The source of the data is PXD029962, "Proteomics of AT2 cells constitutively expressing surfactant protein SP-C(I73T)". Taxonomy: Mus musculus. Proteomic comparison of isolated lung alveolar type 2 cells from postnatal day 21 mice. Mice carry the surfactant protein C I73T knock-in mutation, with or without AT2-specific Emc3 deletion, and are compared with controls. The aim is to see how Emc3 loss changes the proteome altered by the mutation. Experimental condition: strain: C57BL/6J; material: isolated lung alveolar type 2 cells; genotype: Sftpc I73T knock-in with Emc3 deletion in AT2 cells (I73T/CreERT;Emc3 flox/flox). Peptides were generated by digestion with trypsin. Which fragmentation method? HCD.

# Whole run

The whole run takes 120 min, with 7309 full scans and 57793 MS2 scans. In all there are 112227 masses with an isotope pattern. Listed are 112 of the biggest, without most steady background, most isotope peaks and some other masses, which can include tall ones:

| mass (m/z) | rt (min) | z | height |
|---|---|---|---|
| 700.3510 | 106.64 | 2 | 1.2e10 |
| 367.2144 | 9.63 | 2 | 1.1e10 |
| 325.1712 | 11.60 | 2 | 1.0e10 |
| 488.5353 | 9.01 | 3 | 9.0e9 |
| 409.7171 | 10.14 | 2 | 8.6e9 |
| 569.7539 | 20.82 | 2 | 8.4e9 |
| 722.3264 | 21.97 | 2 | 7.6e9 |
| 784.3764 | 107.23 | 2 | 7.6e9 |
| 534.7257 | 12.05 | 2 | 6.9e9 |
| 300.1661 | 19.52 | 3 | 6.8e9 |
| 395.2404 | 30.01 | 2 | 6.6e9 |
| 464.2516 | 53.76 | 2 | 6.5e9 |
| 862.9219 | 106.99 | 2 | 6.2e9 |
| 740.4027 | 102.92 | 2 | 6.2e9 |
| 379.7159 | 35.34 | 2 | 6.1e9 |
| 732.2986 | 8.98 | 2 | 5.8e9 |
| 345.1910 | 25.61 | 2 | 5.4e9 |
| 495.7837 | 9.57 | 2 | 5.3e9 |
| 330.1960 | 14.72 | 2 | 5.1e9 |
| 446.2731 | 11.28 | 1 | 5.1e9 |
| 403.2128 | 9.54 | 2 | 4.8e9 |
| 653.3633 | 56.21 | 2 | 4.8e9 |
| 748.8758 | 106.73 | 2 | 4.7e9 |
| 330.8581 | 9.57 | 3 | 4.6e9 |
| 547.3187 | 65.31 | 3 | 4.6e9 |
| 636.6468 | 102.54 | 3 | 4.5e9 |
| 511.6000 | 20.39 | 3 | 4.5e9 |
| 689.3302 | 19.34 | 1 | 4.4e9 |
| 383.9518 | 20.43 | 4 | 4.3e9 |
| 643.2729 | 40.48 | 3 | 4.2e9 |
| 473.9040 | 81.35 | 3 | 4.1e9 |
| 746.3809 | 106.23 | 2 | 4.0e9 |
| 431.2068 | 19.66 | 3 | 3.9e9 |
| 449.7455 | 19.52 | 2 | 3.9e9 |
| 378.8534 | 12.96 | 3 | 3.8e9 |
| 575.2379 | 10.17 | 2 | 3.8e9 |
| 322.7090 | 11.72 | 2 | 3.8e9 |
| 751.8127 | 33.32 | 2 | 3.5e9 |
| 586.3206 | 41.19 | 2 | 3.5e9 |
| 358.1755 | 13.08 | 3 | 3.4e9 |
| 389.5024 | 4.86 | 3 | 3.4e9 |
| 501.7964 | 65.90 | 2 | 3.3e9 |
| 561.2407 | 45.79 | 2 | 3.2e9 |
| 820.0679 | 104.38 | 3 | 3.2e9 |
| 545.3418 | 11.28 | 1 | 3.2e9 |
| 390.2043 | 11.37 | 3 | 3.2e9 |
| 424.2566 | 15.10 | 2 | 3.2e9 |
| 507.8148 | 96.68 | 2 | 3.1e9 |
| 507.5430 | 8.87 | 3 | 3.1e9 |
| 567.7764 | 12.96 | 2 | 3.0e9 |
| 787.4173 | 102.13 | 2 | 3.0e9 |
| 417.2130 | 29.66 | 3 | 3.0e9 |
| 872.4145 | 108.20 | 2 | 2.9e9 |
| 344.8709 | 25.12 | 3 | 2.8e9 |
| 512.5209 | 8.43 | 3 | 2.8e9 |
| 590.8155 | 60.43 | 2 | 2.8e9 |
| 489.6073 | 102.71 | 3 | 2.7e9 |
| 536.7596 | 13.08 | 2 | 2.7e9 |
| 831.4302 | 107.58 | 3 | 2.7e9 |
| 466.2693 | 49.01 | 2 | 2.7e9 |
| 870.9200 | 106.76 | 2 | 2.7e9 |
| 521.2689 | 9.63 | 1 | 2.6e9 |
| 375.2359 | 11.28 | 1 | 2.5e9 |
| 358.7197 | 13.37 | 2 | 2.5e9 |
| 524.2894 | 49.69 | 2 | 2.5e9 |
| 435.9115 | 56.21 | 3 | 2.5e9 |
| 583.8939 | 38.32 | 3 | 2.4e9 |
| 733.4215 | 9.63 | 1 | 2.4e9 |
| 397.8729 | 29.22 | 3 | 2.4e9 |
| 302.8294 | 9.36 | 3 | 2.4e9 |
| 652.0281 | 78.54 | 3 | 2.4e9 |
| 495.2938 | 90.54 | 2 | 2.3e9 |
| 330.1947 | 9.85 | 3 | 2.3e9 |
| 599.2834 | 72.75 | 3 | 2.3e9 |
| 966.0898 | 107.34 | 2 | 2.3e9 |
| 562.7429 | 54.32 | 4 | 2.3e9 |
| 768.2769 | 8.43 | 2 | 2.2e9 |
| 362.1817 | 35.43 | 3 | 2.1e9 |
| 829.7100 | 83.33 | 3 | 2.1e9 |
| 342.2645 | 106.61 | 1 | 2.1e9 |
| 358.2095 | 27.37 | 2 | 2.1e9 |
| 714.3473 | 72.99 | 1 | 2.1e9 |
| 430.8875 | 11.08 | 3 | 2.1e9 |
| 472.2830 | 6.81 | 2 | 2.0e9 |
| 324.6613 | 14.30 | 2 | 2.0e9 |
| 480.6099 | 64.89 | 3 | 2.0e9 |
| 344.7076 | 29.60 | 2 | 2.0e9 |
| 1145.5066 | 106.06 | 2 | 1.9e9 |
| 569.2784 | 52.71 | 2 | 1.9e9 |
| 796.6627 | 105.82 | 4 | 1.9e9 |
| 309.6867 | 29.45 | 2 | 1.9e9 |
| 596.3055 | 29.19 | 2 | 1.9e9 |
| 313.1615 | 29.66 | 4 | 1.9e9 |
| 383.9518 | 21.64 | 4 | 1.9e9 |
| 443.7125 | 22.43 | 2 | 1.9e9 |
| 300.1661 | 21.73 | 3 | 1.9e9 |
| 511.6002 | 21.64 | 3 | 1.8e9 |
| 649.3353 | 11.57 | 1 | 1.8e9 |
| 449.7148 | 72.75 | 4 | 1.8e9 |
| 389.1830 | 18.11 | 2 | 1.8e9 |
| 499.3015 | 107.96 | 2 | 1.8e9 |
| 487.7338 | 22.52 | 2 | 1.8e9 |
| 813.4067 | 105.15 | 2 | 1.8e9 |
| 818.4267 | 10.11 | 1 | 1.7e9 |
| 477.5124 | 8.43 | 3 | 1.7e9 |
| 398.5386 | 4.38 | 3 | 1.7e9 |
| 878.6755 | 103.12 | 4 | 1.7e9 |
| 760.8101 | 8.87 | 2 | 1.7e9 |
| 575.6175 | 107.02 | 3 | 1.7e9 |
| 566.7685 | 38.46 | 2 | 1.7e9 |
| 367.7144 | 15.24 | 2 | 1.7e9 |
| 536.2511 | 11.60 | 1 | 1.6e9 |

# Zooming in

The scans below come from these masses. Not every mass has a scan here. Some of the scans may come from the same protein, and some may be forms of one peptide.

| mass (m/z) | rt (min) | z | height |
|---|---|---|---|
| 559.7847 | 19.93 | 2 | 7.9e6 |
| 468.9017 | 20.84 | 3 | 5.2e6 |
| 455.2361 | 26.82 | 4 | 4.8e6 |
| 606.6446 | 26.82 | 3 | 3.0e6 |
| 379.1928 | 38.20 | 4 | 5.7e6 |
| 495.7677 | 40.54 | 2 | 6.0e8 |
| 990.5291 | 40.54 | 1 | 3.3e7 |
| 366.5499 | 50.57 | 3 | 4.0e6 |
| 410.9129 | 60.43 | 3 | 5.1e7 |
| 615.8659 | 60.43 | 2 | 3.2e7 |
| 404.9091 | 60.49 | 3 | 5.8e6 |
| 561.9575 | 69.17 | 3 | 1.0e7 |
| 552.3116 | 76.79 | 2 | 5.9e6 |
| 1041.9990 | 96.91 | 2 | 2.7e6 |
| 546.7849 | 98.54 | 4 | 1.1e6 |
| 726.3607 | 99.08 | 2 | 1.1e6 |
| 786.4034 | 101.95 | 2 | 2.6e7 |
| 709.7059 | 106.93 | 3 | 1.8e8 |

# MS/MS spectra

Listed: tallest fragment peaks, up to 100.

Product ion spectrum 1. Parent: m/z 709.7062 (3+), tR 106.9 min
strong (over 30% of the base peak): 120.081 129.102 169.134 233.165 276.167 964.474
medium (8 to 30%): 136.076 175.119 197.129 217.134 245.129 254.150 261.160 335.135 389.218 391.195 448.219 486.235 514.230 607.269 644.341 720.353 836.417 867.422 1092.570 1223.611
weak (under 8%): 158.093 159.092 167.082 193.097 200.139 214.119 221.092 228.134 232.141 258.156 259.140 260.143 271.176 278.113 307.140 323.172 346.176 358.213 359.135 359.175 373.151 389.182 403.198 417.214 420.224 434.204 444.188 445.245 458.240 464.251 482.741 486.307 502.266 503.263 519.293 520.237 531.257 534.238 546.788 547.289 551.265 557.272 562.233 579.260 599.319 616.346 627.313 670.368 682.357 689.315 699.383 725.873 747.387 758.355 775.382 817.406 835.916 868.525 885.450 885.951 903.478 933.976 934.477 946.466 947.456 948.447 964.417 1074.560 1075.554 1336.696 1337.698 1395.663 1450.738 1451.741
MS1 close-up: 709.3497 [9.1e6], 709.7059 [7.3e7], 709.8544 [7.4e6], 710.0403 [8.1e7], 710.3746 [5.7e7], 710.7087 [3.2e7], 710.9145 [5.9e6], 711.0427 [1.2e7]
Identified fragments: 175.119 (y1 +R), 276.167 (y2 +T), 391.195 (y3 +D), 520.237 (y4 +E), 607.269 (y5 +S), 720.353 (y6 +L), 867.422 (y7 +F), 964.474 (y8 +P), 482.741 (y8^2), 1092.570 (y9 +K), 546.788 (y9^2), 1223.611 (y10 +M), 1336.696 (y11 +L), 1450.738 (y12 +N), 725.873 (y12^2), 835.916 (y14^2 +GY), 885.450 (y15^2 +V), 933.976 (y16^2 +P), 261.160 (b2 +LF), 358.213 (b3 +P), 158.093 (y1-NH3), 258.156 (y2-H2O), 259.140 (y2-NH3), 946.466 (y8-H2O), 947.456 (y8-NH3), 1074.560 (y9-H2O), 233.165 (a2), 169.134 (int PV-CO), 193.097 (int GY-CO), 197.129 (int PV), 200.139 (int NL-CO), 217.134 (int FP-CO), 221.092 (int GY), 228.134 (int NL), 245.129 (int FP), 254.150 (int PVG), 260.143 (int MK), 278.113 (int YN), 335.135 (int GYN), 359.175 (int NLM), 417.214 (int PVGY), 434.204 (int VGYN), 445.245 (int PFLS), 448.219 (int GYNL), 486.307 (int KPFL), 531.257 (int PVGYN), 644.341 (int PVGYNL), 689.315 (int PFLSED), 120.081 (imm(F)), 136.076 (imm(Y)), 836.417 (y14^2 isotope), 885.951 (y15^2 isotope), 934.477 (y16^2 isotope), 1075.554 (y9-H2O isotope), 1337.698 (y11 isotope), 1451.741 (y12 isotope)
ID: LFPVGYNLMKPFLSEDTR
Conf.: high
Competing matches: none in contention
Protein: SEC14-like 3 (S. cerevisiae) (Sec14l3, Q5SQ27)

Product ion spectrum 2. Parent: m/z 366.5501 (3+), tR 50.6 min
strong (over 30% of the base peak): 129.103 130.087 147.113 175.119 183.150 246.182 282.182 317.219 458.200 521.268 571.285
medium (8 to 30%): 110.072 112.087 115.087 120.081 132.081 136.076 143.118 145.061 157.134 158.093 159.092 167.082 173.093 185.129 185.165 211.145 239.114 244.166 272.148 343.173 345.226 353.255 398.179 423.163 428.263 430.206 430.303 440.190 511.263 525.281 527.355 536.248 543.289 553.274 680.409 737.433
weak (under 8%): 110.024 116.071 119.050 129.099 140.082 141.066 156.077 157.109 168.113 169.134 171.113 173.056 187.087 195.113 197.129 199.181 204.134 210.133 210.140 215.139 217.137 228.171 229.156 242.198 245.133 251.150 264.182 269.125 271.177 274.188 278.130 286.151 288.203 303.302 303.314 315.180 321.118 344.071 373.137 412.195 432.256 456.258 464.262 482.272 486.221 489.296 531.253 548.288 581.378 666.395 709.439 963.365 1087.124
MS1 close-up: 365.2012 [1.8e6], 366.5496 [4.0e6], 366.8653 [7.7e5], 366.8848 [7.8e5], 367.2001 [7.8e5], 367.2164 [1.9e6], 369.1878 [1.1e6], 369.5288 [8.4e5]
Identified fragments: 147.113 (y1 +K), 246.182 (y2 +V), 317.219 (y3 +A), 430.303 (y4 +L), 527.355 (y5 +P), 264.182 (y5^2), 173.056 (b2 +DG), 458.200 (b4 +ER), 571.285 (b5 +L), 129.103 (y1-H2O), 130.087 (y1-NH3), 228.171 (y2-H2O), 229.156 (y2-NH3), 440.190 (b4-H2O), 553.274 (b5-H2O), 145.061 (a2), 430.206 (a4), 543.289 (a5), 282.182 (int PLA), 343.173 (int GER), 456.258 (int GERL), 112.087 (imm(R-NH3))
ID: DGERLPLAVK
Conf.: high
Competing matches: none in contention
Protein: Coatomer subunit beta' (Copb2, O55029)

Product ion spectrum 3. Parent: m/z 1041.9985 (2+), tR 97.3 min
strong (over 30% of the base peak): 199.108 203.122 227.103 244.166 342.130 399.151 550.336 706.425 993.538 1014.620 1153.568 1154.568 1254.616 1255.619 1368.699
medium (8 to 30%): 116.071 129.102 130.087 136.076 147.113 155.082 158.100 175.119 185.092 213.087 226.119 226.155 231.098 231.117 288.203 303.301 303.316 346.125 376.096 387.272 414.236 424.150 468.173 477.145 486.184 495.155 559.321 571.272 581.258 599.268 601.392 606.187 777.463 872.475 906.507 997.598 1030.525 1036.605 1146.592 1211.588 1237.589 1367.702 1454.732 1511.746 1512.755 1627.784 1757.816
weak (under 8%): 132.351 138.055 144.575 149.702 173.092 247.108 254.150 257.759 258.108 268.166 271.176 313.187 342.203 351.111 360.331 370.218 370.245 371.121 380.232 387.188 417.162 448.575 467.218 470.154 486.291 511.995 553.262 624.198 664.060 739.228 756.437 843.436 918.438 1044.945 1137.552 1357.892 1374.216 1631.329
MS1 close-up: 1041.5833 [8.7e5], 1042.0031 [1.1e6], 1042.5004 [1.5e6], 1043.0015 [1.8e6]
Identified fragments: 175.119 (y1 +R), 288.203 (y2 +L), 387.272 (y3 +V), 550.336 (y4 +Y), 706.425 (y6 +GV), 777.463 (y7 +A), 906.507 (y8 +E), 993.538 (y9 +S), 1153.568 (y10 +C[+57.0215]), 1254.616 (y11 +T), 1367.702 (y12 +L), 1454.732 (y13 +S), 1511.746 (y14 +G), 231.117 (b2 +MV), 271.176 (y2-NH3), 370.245 (y3-NH3), 1237.589 (y11-NH3), 203.122 (a2), 258.108 (int EAG), 342.130 (int PED), 399.151 (int PEDG), 486.184 (int PEDGS), 599.268 (int PEDGSL), 136.076 (imm(Y)), 1154.568 (y10 isotope), 1368.699 (y12 isotope), 1512.755 (y14 isotope)
ID: MVPEDGSLTC[+57.0215]SEAGVYVLR
Conf.: high
Competing matches: none in contention
Protein: SEC14-like 3 (S. cerevisiae) (Sec14l3, Q5SQ27)

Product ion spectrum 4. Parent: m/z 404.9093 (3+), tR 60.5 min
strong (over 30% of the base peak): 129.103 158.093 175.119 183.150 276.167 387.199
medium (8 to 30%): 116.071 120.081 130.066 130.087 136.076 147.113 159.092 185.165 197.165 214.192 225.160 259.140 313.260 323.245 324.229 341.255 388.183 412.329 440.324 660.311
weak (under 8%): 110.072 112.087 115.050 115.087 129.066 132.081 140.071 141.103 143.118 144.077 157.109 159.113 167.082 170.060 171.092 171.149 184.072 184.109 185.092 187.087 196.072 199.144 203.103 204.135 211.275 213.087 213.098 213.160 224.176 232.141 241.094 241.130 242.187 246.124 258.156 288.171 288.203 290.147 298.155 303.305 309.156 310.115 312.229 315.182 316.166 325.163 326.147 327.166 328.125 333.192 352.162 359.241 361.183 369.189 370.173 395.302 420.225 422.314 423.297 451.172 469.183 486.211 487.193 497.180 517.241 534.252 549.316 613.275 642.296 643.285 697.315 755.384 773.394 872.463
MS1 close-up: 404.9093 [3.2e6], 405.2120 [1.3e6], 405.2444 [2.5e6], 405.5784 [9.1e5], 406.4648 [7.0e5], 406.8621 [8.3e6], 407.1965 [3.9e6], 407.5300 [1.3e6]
Identified fragments: 147.113 (y1 +K), 333.192 (y2 +W), 420.225 (y3 +S), 660.311 (y6 +GS[-18.0106]N), 773.394 (y7 +L), 387.199 (y7^2), 872.463 (y8 +V), 242.187 (b2 +KI), 341.255 (b3 +V), 440.324 (b4 +V), 129.103 (y1-H2O), 130.087 (y1-NH3), 315.182 (y2-H2O), 316.166 (y2-NH3), 517.241 (y4-NH3), 642.296 (y6-H2O), 643.285 (y6-NH3), 755.384 (y7-H2O), 224.176 (b2-H2O), 225.160 (b2-NH3), 323.245 (b3-H2O), 324.229 (b3-NH3), 422.314 (b4-H2O), 423.297 (b4-NH3), 214.192 (a2), 313.260 (a3), 412.329 (a4), 241.094 (int GS[-18.0106]N), 312.229 (int IVV), 328.125 (int GS[-18.0106]NS), 159.092 (imm(W))
ID: KIVVLGS[-18.0106]NSWK
Conf.: fairly high
Competing matches: none in contention
Protein: SEC14-like 3 (S. cerevisiae) (Sec14l3, Q5SQ27)

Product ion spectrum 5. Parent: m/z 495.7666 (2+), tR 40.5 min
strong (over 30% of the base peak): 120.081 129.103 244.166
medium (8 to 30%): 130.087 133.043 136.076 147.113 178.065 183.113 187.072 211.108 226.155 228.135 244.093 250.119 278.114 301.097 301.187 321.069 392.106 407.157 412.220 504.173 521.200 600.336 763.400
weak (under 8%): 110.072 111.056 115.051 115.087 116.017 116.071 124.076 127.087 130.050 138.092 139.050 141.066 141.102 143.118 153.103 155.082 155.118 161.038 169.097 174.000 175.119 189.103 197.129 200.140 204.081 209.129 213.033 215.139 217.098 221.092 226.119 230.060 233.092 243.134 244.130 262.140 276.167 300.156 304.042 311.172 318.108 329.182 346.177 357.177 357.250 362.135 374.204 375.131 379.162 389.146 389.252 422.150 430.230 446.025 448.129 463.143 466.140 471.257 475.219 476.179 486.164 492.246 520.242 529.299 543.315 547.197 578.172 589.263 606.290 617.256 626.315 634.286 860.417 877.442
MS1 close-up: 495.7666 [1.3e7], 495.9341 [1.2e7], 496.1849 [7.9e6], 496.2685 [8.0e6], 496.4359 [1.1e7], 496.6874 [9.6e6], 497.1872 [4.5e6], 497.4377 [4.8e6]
Identified fragments: 147.113 (y1 +K), 244.166 (y2 +P), 357.250 (y3 +I), 543.315 (y5 +GE), 600.336 (y6 +G), 763.400 (y7 +Y), 877.442 (y8 +N), 228.135 (b2 +IN), 634.286 (b6), 129.103 (y1-H2O), 130.087 (y1-NH3), 226.155 (y2-H2O), 860.417 (y8-NH3), 211.108 (b2-NH3), 617.256 (b6-NH3), 200.140 (a2), 606.290 (a6), 244.093 (int GGE), 278.114 (int YGG), 300.156 (int GEI), 357.177 (int GGEI), 407.157 (int YGGE), 136.076 (imm(Y))
ID: INYGGEIPK
Conf.: high
Competing matches: none in contention
Protein: SEC14-like 3 (S. cerevisiae) (Sec14l3, Q5SQ27)

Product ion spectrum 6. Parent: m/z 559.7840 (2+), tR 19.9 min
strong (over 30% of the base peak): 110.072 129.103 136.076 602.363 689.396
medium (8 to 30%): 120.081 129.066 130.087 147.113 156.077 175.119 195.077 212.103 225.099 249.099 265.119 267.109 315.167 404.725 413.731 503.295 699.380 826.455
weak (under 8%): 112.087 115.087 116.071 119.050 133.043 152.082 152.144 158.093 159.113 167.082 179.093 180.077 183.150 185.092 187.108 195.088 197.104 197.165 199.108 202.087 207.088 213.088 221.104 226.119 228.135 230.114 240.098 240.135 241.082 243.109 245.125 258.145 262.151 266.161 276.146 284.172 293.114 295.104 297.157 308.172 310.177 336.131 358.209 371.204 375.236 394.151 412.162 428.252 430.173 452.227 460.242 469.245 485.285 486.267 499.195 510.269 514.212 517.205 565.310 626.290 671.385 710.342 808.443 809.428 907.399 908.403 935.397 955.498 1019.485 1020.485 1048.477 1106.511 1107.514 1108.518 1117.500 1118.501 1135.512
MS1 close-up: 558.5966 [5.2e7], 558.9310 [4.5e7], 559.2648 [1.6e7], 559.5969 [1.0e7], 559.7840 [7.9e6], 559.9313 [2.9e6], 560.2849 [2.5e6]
Identified fragments: 175.119 (y1 +R), 262.151 (y2 +S), 375.236 (y3 +I), 503.295 (y4 +Q), 602.363 (y5 +V), 689.396 (y6 +S), 826.455 (y7 +H), 413.731 (y7^2), 955.498 (y8 +E), 293.114 (b2 +YE), 430.173 (b3 +H), 517.205 (b4 +S), 158.093 (y1-NH3), 245.125 (y2-NH3), 358.209 (y3-NH3), 485.285 (y4-H2O), 486.267 (y4-NH3), 671.385 (y6-H2O), 808.443 (y7-H2O), 809.428 (y7-NH3), 404.725 (y7-H2O^2), 469.245 (y8-H2O^2), 412.162 (b3-H2O), 499.195 (b4-H2O), 265.119 (a2), 159.113 (int SV-CO), 187.108 (int SV), 197.104 (int HS-CO), 207.088 (int HS-H2O), 225.099 (int HS), 228.135 (int VQ), 249.099 (int EH-H2O), 267.109 (int EH), 297.157 (int SVQ-H2O), 315.167 (int SVQ), 428.252 (int SVQI), 452.227 (int HSVQ), 110.072 (imm(H)), 112.087 (imm(R-NH3)), 136.076 (imm(Y))
ID: YEHSVQISR
Conf.: high
Competing matches: none in contention
Protein: SEC14-like 3 (S. cerevisiae) (Sec14l3, Q5SQ27)

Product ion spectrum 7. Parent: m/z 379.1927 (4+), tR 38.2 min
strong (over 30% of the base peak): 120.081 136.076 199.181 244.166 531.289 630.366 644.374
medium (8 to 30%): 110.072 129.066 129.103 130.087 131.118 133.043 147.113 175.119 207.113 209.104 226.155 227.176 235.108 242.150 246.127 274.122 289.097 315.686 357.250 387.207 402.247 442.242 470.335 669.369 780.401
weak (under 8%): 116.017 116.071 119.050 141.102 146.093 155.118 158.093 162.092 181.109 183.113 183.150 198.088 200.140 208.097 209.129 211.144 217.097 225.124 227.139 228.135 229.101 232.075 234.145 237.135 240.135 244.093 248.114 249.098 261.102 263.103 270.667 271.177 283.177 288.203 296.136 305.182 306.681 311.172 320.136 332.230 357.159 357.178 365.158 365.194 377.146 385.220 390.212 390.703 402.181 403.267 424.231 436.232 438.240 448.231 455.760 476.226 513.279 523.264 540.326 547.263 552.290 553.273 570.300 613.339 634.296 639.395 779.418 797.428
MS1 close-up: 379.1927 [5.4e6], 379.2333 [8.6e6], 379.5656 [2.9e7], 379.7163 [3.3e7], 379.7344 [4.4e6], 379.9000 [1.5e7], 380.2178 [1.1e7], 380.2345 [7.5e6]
Identified fragments: 147.113 (y1 +K), 332.230 (y2 +K[+57.0215]), 403.267 (y3 +A), 540.326 (y4 +H), 270.667 (y4^2), 639.395 (y5 +V), 263.103 (b2 +FD), 377.146 (b3 +N), 129.103 (y1-H2O), 130.087 (y1-NH3), 385.220 (y6-NH3^2), 235.108 (a2), 110.072 (imm(H)), 120.081 (imm(F)), 136.076 (imm(Y))
ID: FDNTYSFVHAK[+57.0215]K
Conf.: medium
Competing matches: none in contention
Protein: SEC14-like 3 (S. cerevisiae) (Sec14l3, Q5SQ27), if the peptide is right

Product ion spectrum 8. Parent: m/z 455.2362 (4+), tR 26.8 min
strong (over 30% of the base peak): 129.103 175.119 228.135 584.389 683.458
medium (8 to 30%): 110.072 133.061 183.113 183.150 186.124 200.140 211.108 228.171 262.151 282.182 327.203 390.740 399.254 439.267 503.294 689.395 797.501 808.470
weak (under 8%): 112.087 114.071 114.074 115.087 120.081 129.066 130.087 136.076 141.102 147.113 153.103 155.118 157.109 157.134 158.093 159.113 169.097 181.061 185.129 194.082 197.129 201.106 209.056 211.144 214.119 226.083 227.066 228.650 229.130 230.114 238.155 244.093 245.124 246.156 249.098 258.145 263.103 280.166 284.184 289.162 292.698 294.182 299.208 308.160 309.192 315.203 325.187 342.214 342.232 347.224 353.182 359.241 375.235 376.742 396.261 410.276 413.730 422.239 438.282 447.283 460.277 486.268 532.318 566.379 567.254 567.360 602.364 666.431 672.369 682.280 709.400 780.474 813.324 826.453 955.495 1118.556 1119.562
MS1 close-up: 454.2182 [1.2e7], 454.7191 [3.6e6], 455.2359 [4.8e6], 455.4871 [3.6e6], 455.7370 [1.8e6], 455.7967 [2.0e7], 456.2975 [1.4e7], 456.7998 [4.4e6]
Against scan 6, the neutral mass is about 699.36 Da heavier. The peaks in common include that scan's y2, y3, y4, y5, y6, y7, y7^2 and y8.
Identified fragments: 175.119 (y1 +R), 262.151 (y2 +S), 375.235 (y3 +I), 503.294 (y4 +Q), 602.364 (y5 +V), 689.395 (y6 +S), 826.453 (y7 +H), 413.730 (y7^2), 955.495 (y8 +E), 1118.556 (y9 +Y), 244.093 (b2 +DQ), 157.109 (y1-H2O), 158.093 (y1-NH3), 245.124 (y2-NH3), 486.268 (y4-NH3), 672.369 (y6-NH3), 226.083 (b2-H2O), 227.066 (b2-NH3), 110.072 (imm(H)), 112.087 (imm(R-NH3)), 136.076 (imm(Y)), 1119.562 (y9 isotope)
ID: DQVKTQYEHSVQISR
Conf.: fairly high
Competing matches: none in contention
Protein: SEC14-like 3 (S. cerevisiae) (Sec14l3, Q5SQ27)

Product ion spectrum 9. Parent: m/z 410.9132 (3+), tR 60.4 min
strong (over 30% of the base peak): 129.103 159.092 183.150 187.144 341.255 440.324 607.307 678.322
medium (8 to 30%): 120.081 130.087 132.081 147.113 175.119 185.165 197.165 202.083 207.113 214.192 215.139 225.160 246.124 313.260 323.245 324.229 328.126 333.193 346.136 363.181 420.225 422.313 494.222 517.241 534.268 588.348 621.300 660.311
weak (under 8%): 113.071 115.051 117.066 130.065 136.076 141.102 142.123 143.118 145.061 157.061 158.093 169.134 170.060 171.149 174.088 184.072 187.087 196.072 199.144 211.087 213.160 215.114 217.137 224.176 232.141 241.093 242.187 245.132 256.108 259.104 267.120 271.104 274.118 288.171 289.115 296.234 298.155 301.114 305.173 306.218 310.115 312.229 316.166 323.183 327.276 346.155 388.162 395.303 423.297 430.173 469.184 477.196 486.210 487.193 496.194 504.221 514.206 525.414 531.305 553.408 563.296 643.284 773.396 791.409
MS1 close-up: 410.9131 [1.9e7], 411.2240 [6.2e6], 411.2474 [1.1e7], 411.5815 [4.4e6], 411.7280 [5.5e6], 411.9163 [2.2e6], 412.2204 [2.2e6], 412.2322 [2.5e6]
Relative to scan 4, this peptide measures about 18.01 Da heavier. Shared peaks include that scan's b2, b3, b4, y1, y2 and y3. Moved by the same mass: that scan's y6 to 678.322, y7 to 791.409.
Identified fragments: 147.113 (y1 +K), 333.193 (y2 +W), 420.225 (y3 +S), 534.268 (y4 +N), 621.300 (y5 +S), 678.322 (y6 +G), 791.409 (y7 +L), 242.187 (b2 +KI), 341.255 (b3 +V), 440.324 (b4 +V), 553.408 (b5 +L), 129.103 (y1-H2O), 130.087 (y1-NH3), 316.166 (y2-NH3), 517.241 (y4-NH3), 660.311 (y6-H2O), 773.396 (y7-H2O), 224.176 (b2-H2O), 225.160 (b2-NH3), 323.245 (b3-H2O), 324.229 (b3-NH3), 422.313 (b4-H2O), 423.297 (b4-NH3), 214.192 (a2), 313.260 (a3), 525.414 (a5), 241.093 (int GSN-H2O), 259.104 (int GSN), 271.104 (int SNS-H2O), 289.115 (int SNS), 312.229 (int IVV), 346.136 (int GSNS), 388.162 (int NSW), 159.092 (imm(W))
ID: KIVVLGSNSWK
Conf.: high
Competing matches: none in contention
Protein: SEC14-like 3 (S. cerevisiae) (Sec14l3, Q5SQ27)

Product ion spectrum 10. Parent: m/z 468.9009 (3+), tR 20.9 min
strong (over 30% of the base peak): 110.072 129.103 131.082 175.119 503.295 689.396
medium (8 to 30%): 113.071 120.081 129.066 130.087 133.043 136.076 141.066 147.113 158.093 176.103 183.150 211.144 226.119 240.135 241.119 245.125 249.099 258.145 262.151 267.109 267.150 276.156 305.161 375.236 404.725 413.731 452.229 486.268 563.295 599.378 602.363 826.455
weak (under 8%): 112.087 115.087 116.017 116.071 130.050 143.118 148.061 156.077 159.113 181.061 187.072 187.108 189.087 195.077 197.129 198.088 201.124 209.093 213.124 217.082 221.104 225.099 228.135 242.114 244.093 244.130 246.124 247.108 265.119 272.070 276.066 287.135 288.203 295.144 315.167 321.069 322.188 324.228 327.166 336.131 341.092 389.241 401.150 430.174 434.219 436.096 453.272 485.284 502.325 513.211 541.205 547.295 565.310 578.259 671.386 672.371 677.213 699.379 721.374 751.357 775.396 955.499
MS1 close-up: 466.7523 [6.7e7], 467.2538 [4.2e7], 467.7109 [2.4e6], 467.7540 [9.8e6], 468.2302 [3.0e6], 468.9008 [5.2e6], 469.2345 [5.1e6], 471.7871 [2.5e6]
Compared with scan 6, the neutral mass is about 286.13 Da heavier. Recurring here: that scan's y2, y3, y4, y5, y6, y7, y7^2 and y8.
Identified fragments: 175.119 (y1 +R), 262.151 (y2 +S), 375.236 (y3 +I), 503.295 (y4 +Q), 602.363 (y5 +V), 689.396 (y6 +S), 826.455 (y7 +H), 413.731 (y7^2), 955.499 (y8 +E), 287.135 (b2 +[+57.0215]-TQ), 158.093 (y1-NH3), 245.125 (y2-NH3), 485.284 (y4-H2O), 486.268 (y4-NH3), 671.386 (y6-H2O), 672.371 (y6-NH3), 404.725 (y7-H2O^2), 131.082 (a1), 315.167 (int SVQ), 430.174 (int YEH), 452.229 (int HSVQ), 110.072 (imm(H)), 112.087 (imm(R-NH3)), 136.076 (imm(Y))
ID: [+57.0215]-TQYEHSVQISR
Conf.: medium
Competing matches: none in contention
Protein: SEC14-like 3 (S. cerevisiae) (Sec14l3, Q5SQ27), if the peptide is right

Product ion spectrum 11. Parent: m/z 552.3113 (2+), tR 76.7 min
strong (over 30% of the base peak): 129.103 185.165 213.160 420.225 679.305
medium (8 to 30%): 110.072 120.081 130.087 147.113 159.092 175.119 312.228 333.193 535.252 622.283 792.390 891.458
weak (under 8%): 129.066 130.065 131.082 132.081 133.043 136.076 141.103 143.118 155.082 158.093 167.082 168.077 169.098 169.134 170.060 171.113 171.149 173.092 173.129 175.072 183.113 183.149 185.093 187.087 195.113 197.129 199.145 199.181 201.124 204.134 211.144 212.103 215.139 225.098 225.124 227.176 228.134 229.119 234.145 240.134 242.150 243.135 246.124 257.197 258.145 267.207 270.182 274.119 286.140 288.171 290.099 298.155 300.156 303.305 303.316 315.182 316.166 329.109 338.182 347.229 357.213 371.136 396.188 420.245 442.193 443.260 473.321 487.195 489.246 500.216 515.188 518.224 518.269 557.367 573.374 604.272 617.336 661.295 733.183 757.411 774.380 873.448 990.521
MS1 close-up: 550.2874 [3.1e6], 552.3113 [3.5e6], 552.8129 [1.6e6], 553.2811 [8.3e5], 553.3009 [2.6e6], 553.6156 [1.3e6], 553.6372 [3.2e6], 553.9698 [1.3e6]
Against scan 9, this peptide measures about 127.11 Da lighter. Recurring here: scan 9's y1, y2 and y3.
Identified fragments: 147.113 (y1 +K), 333.193 (y2 +W), 420.225 (y3 +S), 535.252 (y4 +N[+0.9840]), 622.283 (y5 +S), 679.305 (y6 +G), 792.390 (y7 +L), 891.458 (y8 +V), 990.521 (y9 +V), 213.160 (b2 +IV), 312.228 (b3 +V), 129.103 (y1-H2O), 130.087 (y1-NH3), 315.182 (y2-H2O), 316.166 (y2-NH3), 518.224 (y4-NH3), 604.272 (y5-H2O), 661.295 (y6-H2O), 774.380 (y7-H2O), 873.448 (y8-H2O), 185.165 (a2), 143.118 (int LG-CO), 171.113 (int LG), 171.149 (int VV-CO), 199.145 (int VV), 240.134 (int LGS-H2O), 246.124 (int SW-CO), 258.145 (int LGS), 270.182 (int VLG), 274.119 (int SW), 290.099 (int SN[+0.9840]S), 357.213 (int VLGS), 159.092 (imm(W))
ID: IVVLGSN[+0.9840]SWK
Conf.: high
Competing matches: none in contention
Protein: SEC14-like 3 (S. cerevisiae) (Sec14l3, Q5SQ27)

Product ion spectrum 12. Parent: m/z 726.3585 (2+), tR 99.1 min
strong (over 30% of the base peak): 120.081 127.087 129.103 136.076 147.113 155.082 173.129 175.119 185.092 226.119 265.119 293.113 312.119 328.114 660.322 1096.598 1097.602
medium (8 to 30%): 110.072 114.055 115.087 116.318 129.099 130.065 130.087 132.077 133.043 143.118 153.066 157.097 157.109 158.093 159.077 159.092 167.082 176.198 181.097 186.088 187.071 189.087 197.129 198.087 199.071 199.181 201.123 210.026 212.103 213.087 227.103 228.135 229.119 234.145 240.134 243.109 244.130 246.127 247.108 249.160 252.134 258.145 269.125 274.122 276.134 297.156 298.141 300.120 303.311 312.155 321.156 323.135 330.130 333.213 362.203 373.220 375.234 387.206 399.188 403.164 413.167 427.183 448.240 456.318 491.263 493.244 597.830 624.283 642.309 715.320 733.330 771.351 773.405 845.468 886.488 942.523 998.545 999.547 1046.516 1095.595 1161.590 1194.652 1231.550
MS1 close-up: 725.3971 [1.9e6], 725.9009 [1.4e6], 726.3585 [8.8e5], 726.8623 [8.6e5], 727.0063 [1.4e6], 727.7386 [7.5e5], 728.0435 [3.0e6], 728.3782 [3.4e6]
Identified fragments: 147.113 (y1 +K), 234.145 (y2 +S), 333.213 (y3 +V), 448.240 (y4 +D), 660.322 (y6 +PD), 773.405 (y7 +L), 387.206 (y7^2), 886.488 (y8 +L), 1046.516 (y9 +C[+57.0215]), 293.113 (b2 +EY), 129.103 (y1-H2O), 130.087 (y1-NH3), 642.309 (y6-H2O), 265.119 (a2), 328.114 (int PDD), 330.130 (int DDV), 427.183 (int PDDV), 133.043 (imm(C(cam))), 136.076 (imm(Y))
ID: EYIC[+57.0215]LLPDDVSK
Conf.: high
Competing matches: none in contention
Protein: Nesprin-1 (Syne1, Q6ZWR6)
Probably mixed in: SLGPPGPPFNITPR, 2+, precursor 725.40. Ions: 175.119 (y1), 201.123 (b2), 258.145 (b3), 373.220 (y3), 998.545 (y9), 1095.595 (y10)

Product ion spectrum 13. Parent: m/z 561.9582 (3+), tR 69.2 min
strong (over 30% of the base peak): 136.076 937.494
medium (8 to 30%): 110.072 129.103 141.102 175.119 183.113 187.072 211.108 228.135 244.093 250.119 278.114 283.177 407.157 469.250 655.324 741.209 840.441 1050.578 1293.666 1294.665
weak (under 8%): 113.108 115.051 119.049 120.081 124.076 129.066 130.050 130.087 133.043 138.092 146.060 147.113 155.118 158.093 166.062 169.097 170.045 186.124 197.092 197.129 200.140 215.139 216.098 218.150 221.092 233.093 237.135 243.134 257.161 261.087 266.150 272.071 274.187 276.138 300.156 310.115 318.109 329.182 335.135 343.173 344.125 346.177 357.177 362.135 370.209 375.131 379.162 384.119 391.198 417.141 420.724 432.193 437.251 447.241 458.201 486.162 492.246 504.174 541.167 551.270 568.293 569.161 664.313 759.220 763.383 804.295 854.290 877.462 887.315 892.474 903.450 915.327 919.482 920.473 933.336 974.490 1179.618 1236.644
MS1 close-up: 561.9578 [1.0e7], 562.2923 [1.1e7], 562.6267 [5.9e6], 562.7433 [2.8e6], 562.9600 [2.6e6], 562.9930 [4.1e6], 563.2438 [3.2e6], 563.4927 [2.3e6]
Against scan 5, the neutral mass is about 693.33 Da heavier. The peaks in common include scan 5's b2. Moved by the same mass: that scan's y1 to 840.441 (y6 here), y2 to 937.494 (y7 here), y3 to 1050.578 (y8 here), y5 to 1236.644 (y10 here), y6 to 1293.666 (y11 here).
Identified fragments: 175.119 (y1 +R), 274.187 (y2 +V), 437.251 (y3 +Y), 568.293 (y4 +M), 655.324 (y5 +S), 840.441 (y6 +K[+57.0215]), 420.724 (y6^2), 937.494 (y7 +P), 469.250 (y7^2), 1050.578 (y8 +I), 1179.618 (y9 +E), 1236.644 (y10 +G), 1293.666 (y11 +G), 228.135 (b2 +IN), 391.198 (b3 +Y), 158.093 (y1-NH3), 257.161 (y2-NH3), 551.270 (y4-NH3), 276.138 (y4-NH3^2), 919.482 (y7-H2O), 920.473 (y7-NH3), 211.108 (b2-NH3), 200.140 (a2), 115.051 (int GG), 187.072 (int GE), 215.139 (int EI-CO), 221.092 (int YG), 243.134 (int EI), 244.093 (int GGE), 250.119 (int NY-CO), 278.114 (int NY), 283.177 (int PK[+57.0215]), 300.156 (int GEI), 335.135 (int NYG), 357.177 (int GGEI), 370.209 (int PK[+57.0215]S), 407.157 (int YGGE), 664.313 (int PK[+57.0215]SMY), 763.383 (int PK[+57.0215]SMYV), 136.076 (imm(Y)), 1294.665 (y11 isotope)
ID: INYGGEIPK[+57.0215]SMYVR
Conf.: fairly high
Competing matches: none in contention
Protein: SEC14-like 3 (S. cerevisiae) (Sec14l3, Q5SQ27)

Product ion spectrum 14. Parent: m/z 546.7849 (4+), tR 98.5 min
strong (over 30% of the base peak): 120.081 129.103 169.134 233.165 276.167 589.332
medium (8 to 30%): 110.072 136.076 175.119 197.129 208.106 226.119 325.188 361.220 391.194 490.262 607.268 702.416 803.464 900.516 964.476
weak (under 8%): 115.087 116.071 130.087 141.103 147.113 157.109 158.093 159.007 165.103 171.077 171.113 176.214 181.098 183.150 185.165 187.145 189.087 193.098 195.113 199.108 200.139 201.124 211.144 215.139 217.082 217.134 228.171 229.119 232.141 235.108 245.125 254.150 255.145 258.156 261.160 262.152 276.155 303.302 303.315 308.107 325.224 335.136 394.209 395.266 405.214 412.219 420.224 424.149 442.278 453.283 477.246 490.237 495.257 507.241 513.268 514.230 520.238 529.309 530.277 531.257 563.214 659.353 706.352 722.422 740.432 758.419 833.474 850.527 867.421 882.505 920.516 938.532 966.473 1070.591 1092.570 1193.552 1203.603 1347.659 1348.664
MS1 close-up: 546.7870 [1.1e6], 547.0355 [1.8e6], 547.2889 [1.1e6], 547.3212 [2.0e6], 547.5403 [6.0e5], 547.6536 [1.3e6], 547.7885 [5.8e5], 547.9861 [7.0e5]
Against scan 1, this peptide measures about 57.01 Da heavier. Shared peaks include scan 1's y1, y2, y3, y4, y5, y7 and y8.
Identified fragments: 175.119 (y1 +R), 276.167 (y2 +T), 391.194 (y3 +D), 520.238 (y4 +E), 607.268 (y5 +S), 867.421 (y7 +FL), 964.476 (y8 +P), 171.113 (b1 +[+57.0215]-L), 659.353 (b11^2), 157.109 (y1-H2O), 158.093 (y1-NH3), 258.156 (y2-H2O), 1092.570 (precursor^2), 254.150 (int PVG), 335.136 (int GYN), 531.257 (int PVGYN), 120.081 (imm(F)), 136.076 (imm(Y))
ID: [+57.0215]-LFPVGYNLMKPFLSEDTR
Conf.: low
Competing matches: LFPVGYNLMK[+57.0215]PFLSEDTR - very low; LFPVGYNLM[+57.0215]KPFLSEDTR - very low
Localization is not certain.
Protein: SEC14-like 3 (S. cerevisiae) (Sec14l3, Q5SQ27), if the peptide is right

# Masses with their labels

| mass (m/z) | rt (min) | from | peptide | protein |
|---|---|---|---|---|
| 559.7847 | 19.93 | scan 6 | YEHSVQISR | Sec14l3 |
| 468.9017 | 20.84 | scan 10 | [+57.0215]-TQYEHSVQISR (uncertain) | Sec14l3, if the peptide is right |
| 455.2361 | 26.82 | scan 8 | DQVKTQYEHSVQISR | Sec14l3 |
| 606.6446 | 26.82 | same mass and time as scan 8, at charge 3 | DQVKTQYEHSVQISR | Sec14l3 |
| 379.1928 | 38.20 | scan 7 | FDNTYSFVHAK[+57.0215]K (uncertain) | Sec14l3, if the peptide is right |
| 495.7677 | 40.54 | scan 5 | INYGGEIPK | Sec14l3 |
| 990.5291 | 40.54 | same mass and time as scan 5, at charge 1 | INYGGEIPK | Sec14l3 |
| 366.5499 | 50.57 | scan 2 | DGERLPLAVK | Copb2 |
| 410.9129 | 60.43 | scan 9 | KIVVLGSNSWK | Sec14l3 |
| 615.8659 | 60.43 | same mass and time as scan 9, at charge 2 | KIVVLGSNSWK | Sec14l3 |
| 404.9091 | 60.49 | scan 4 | KIVVLGS[-18.0106]NSWK | Sec14l3 |
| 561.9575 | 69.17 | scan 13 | INYGGEIPK[+57.0215]SMYVR | Sec14l3 |
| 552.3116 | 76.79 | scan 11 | IVVLGSN[+0.9840]SWK | Sec14l3 |
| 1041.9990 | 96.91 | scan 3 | MVPEDGSLTC[+57.0215]SEAGVYVLR | Sec14l3 |
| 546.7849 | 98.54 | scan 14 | [+57.0215]-LFPVGYNLMKPFLSEDTR (uncertain) | Sec14l3, if the peptide is right |
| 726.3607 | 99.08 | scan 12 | EYIC[+57.0215]LLPDDVSK | Syne1 |
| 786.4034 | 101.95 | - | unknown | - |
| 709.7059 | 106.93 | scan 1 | LFPVGYNLMKPFLSEDTR | Sec14l3 |

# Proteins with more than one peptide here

- Scans 1, 3, 4, 5, 6, 8, 9, 11 and 13: 8 peptides of SEC14-like 3 (S. cerevisiae) (Sec14l3, Q5SQ27). These scans cover residues 197-214, 216-226, 259-287 and 347-365 of its 401 residues. Scans 7, 10 and 14 may belong here too.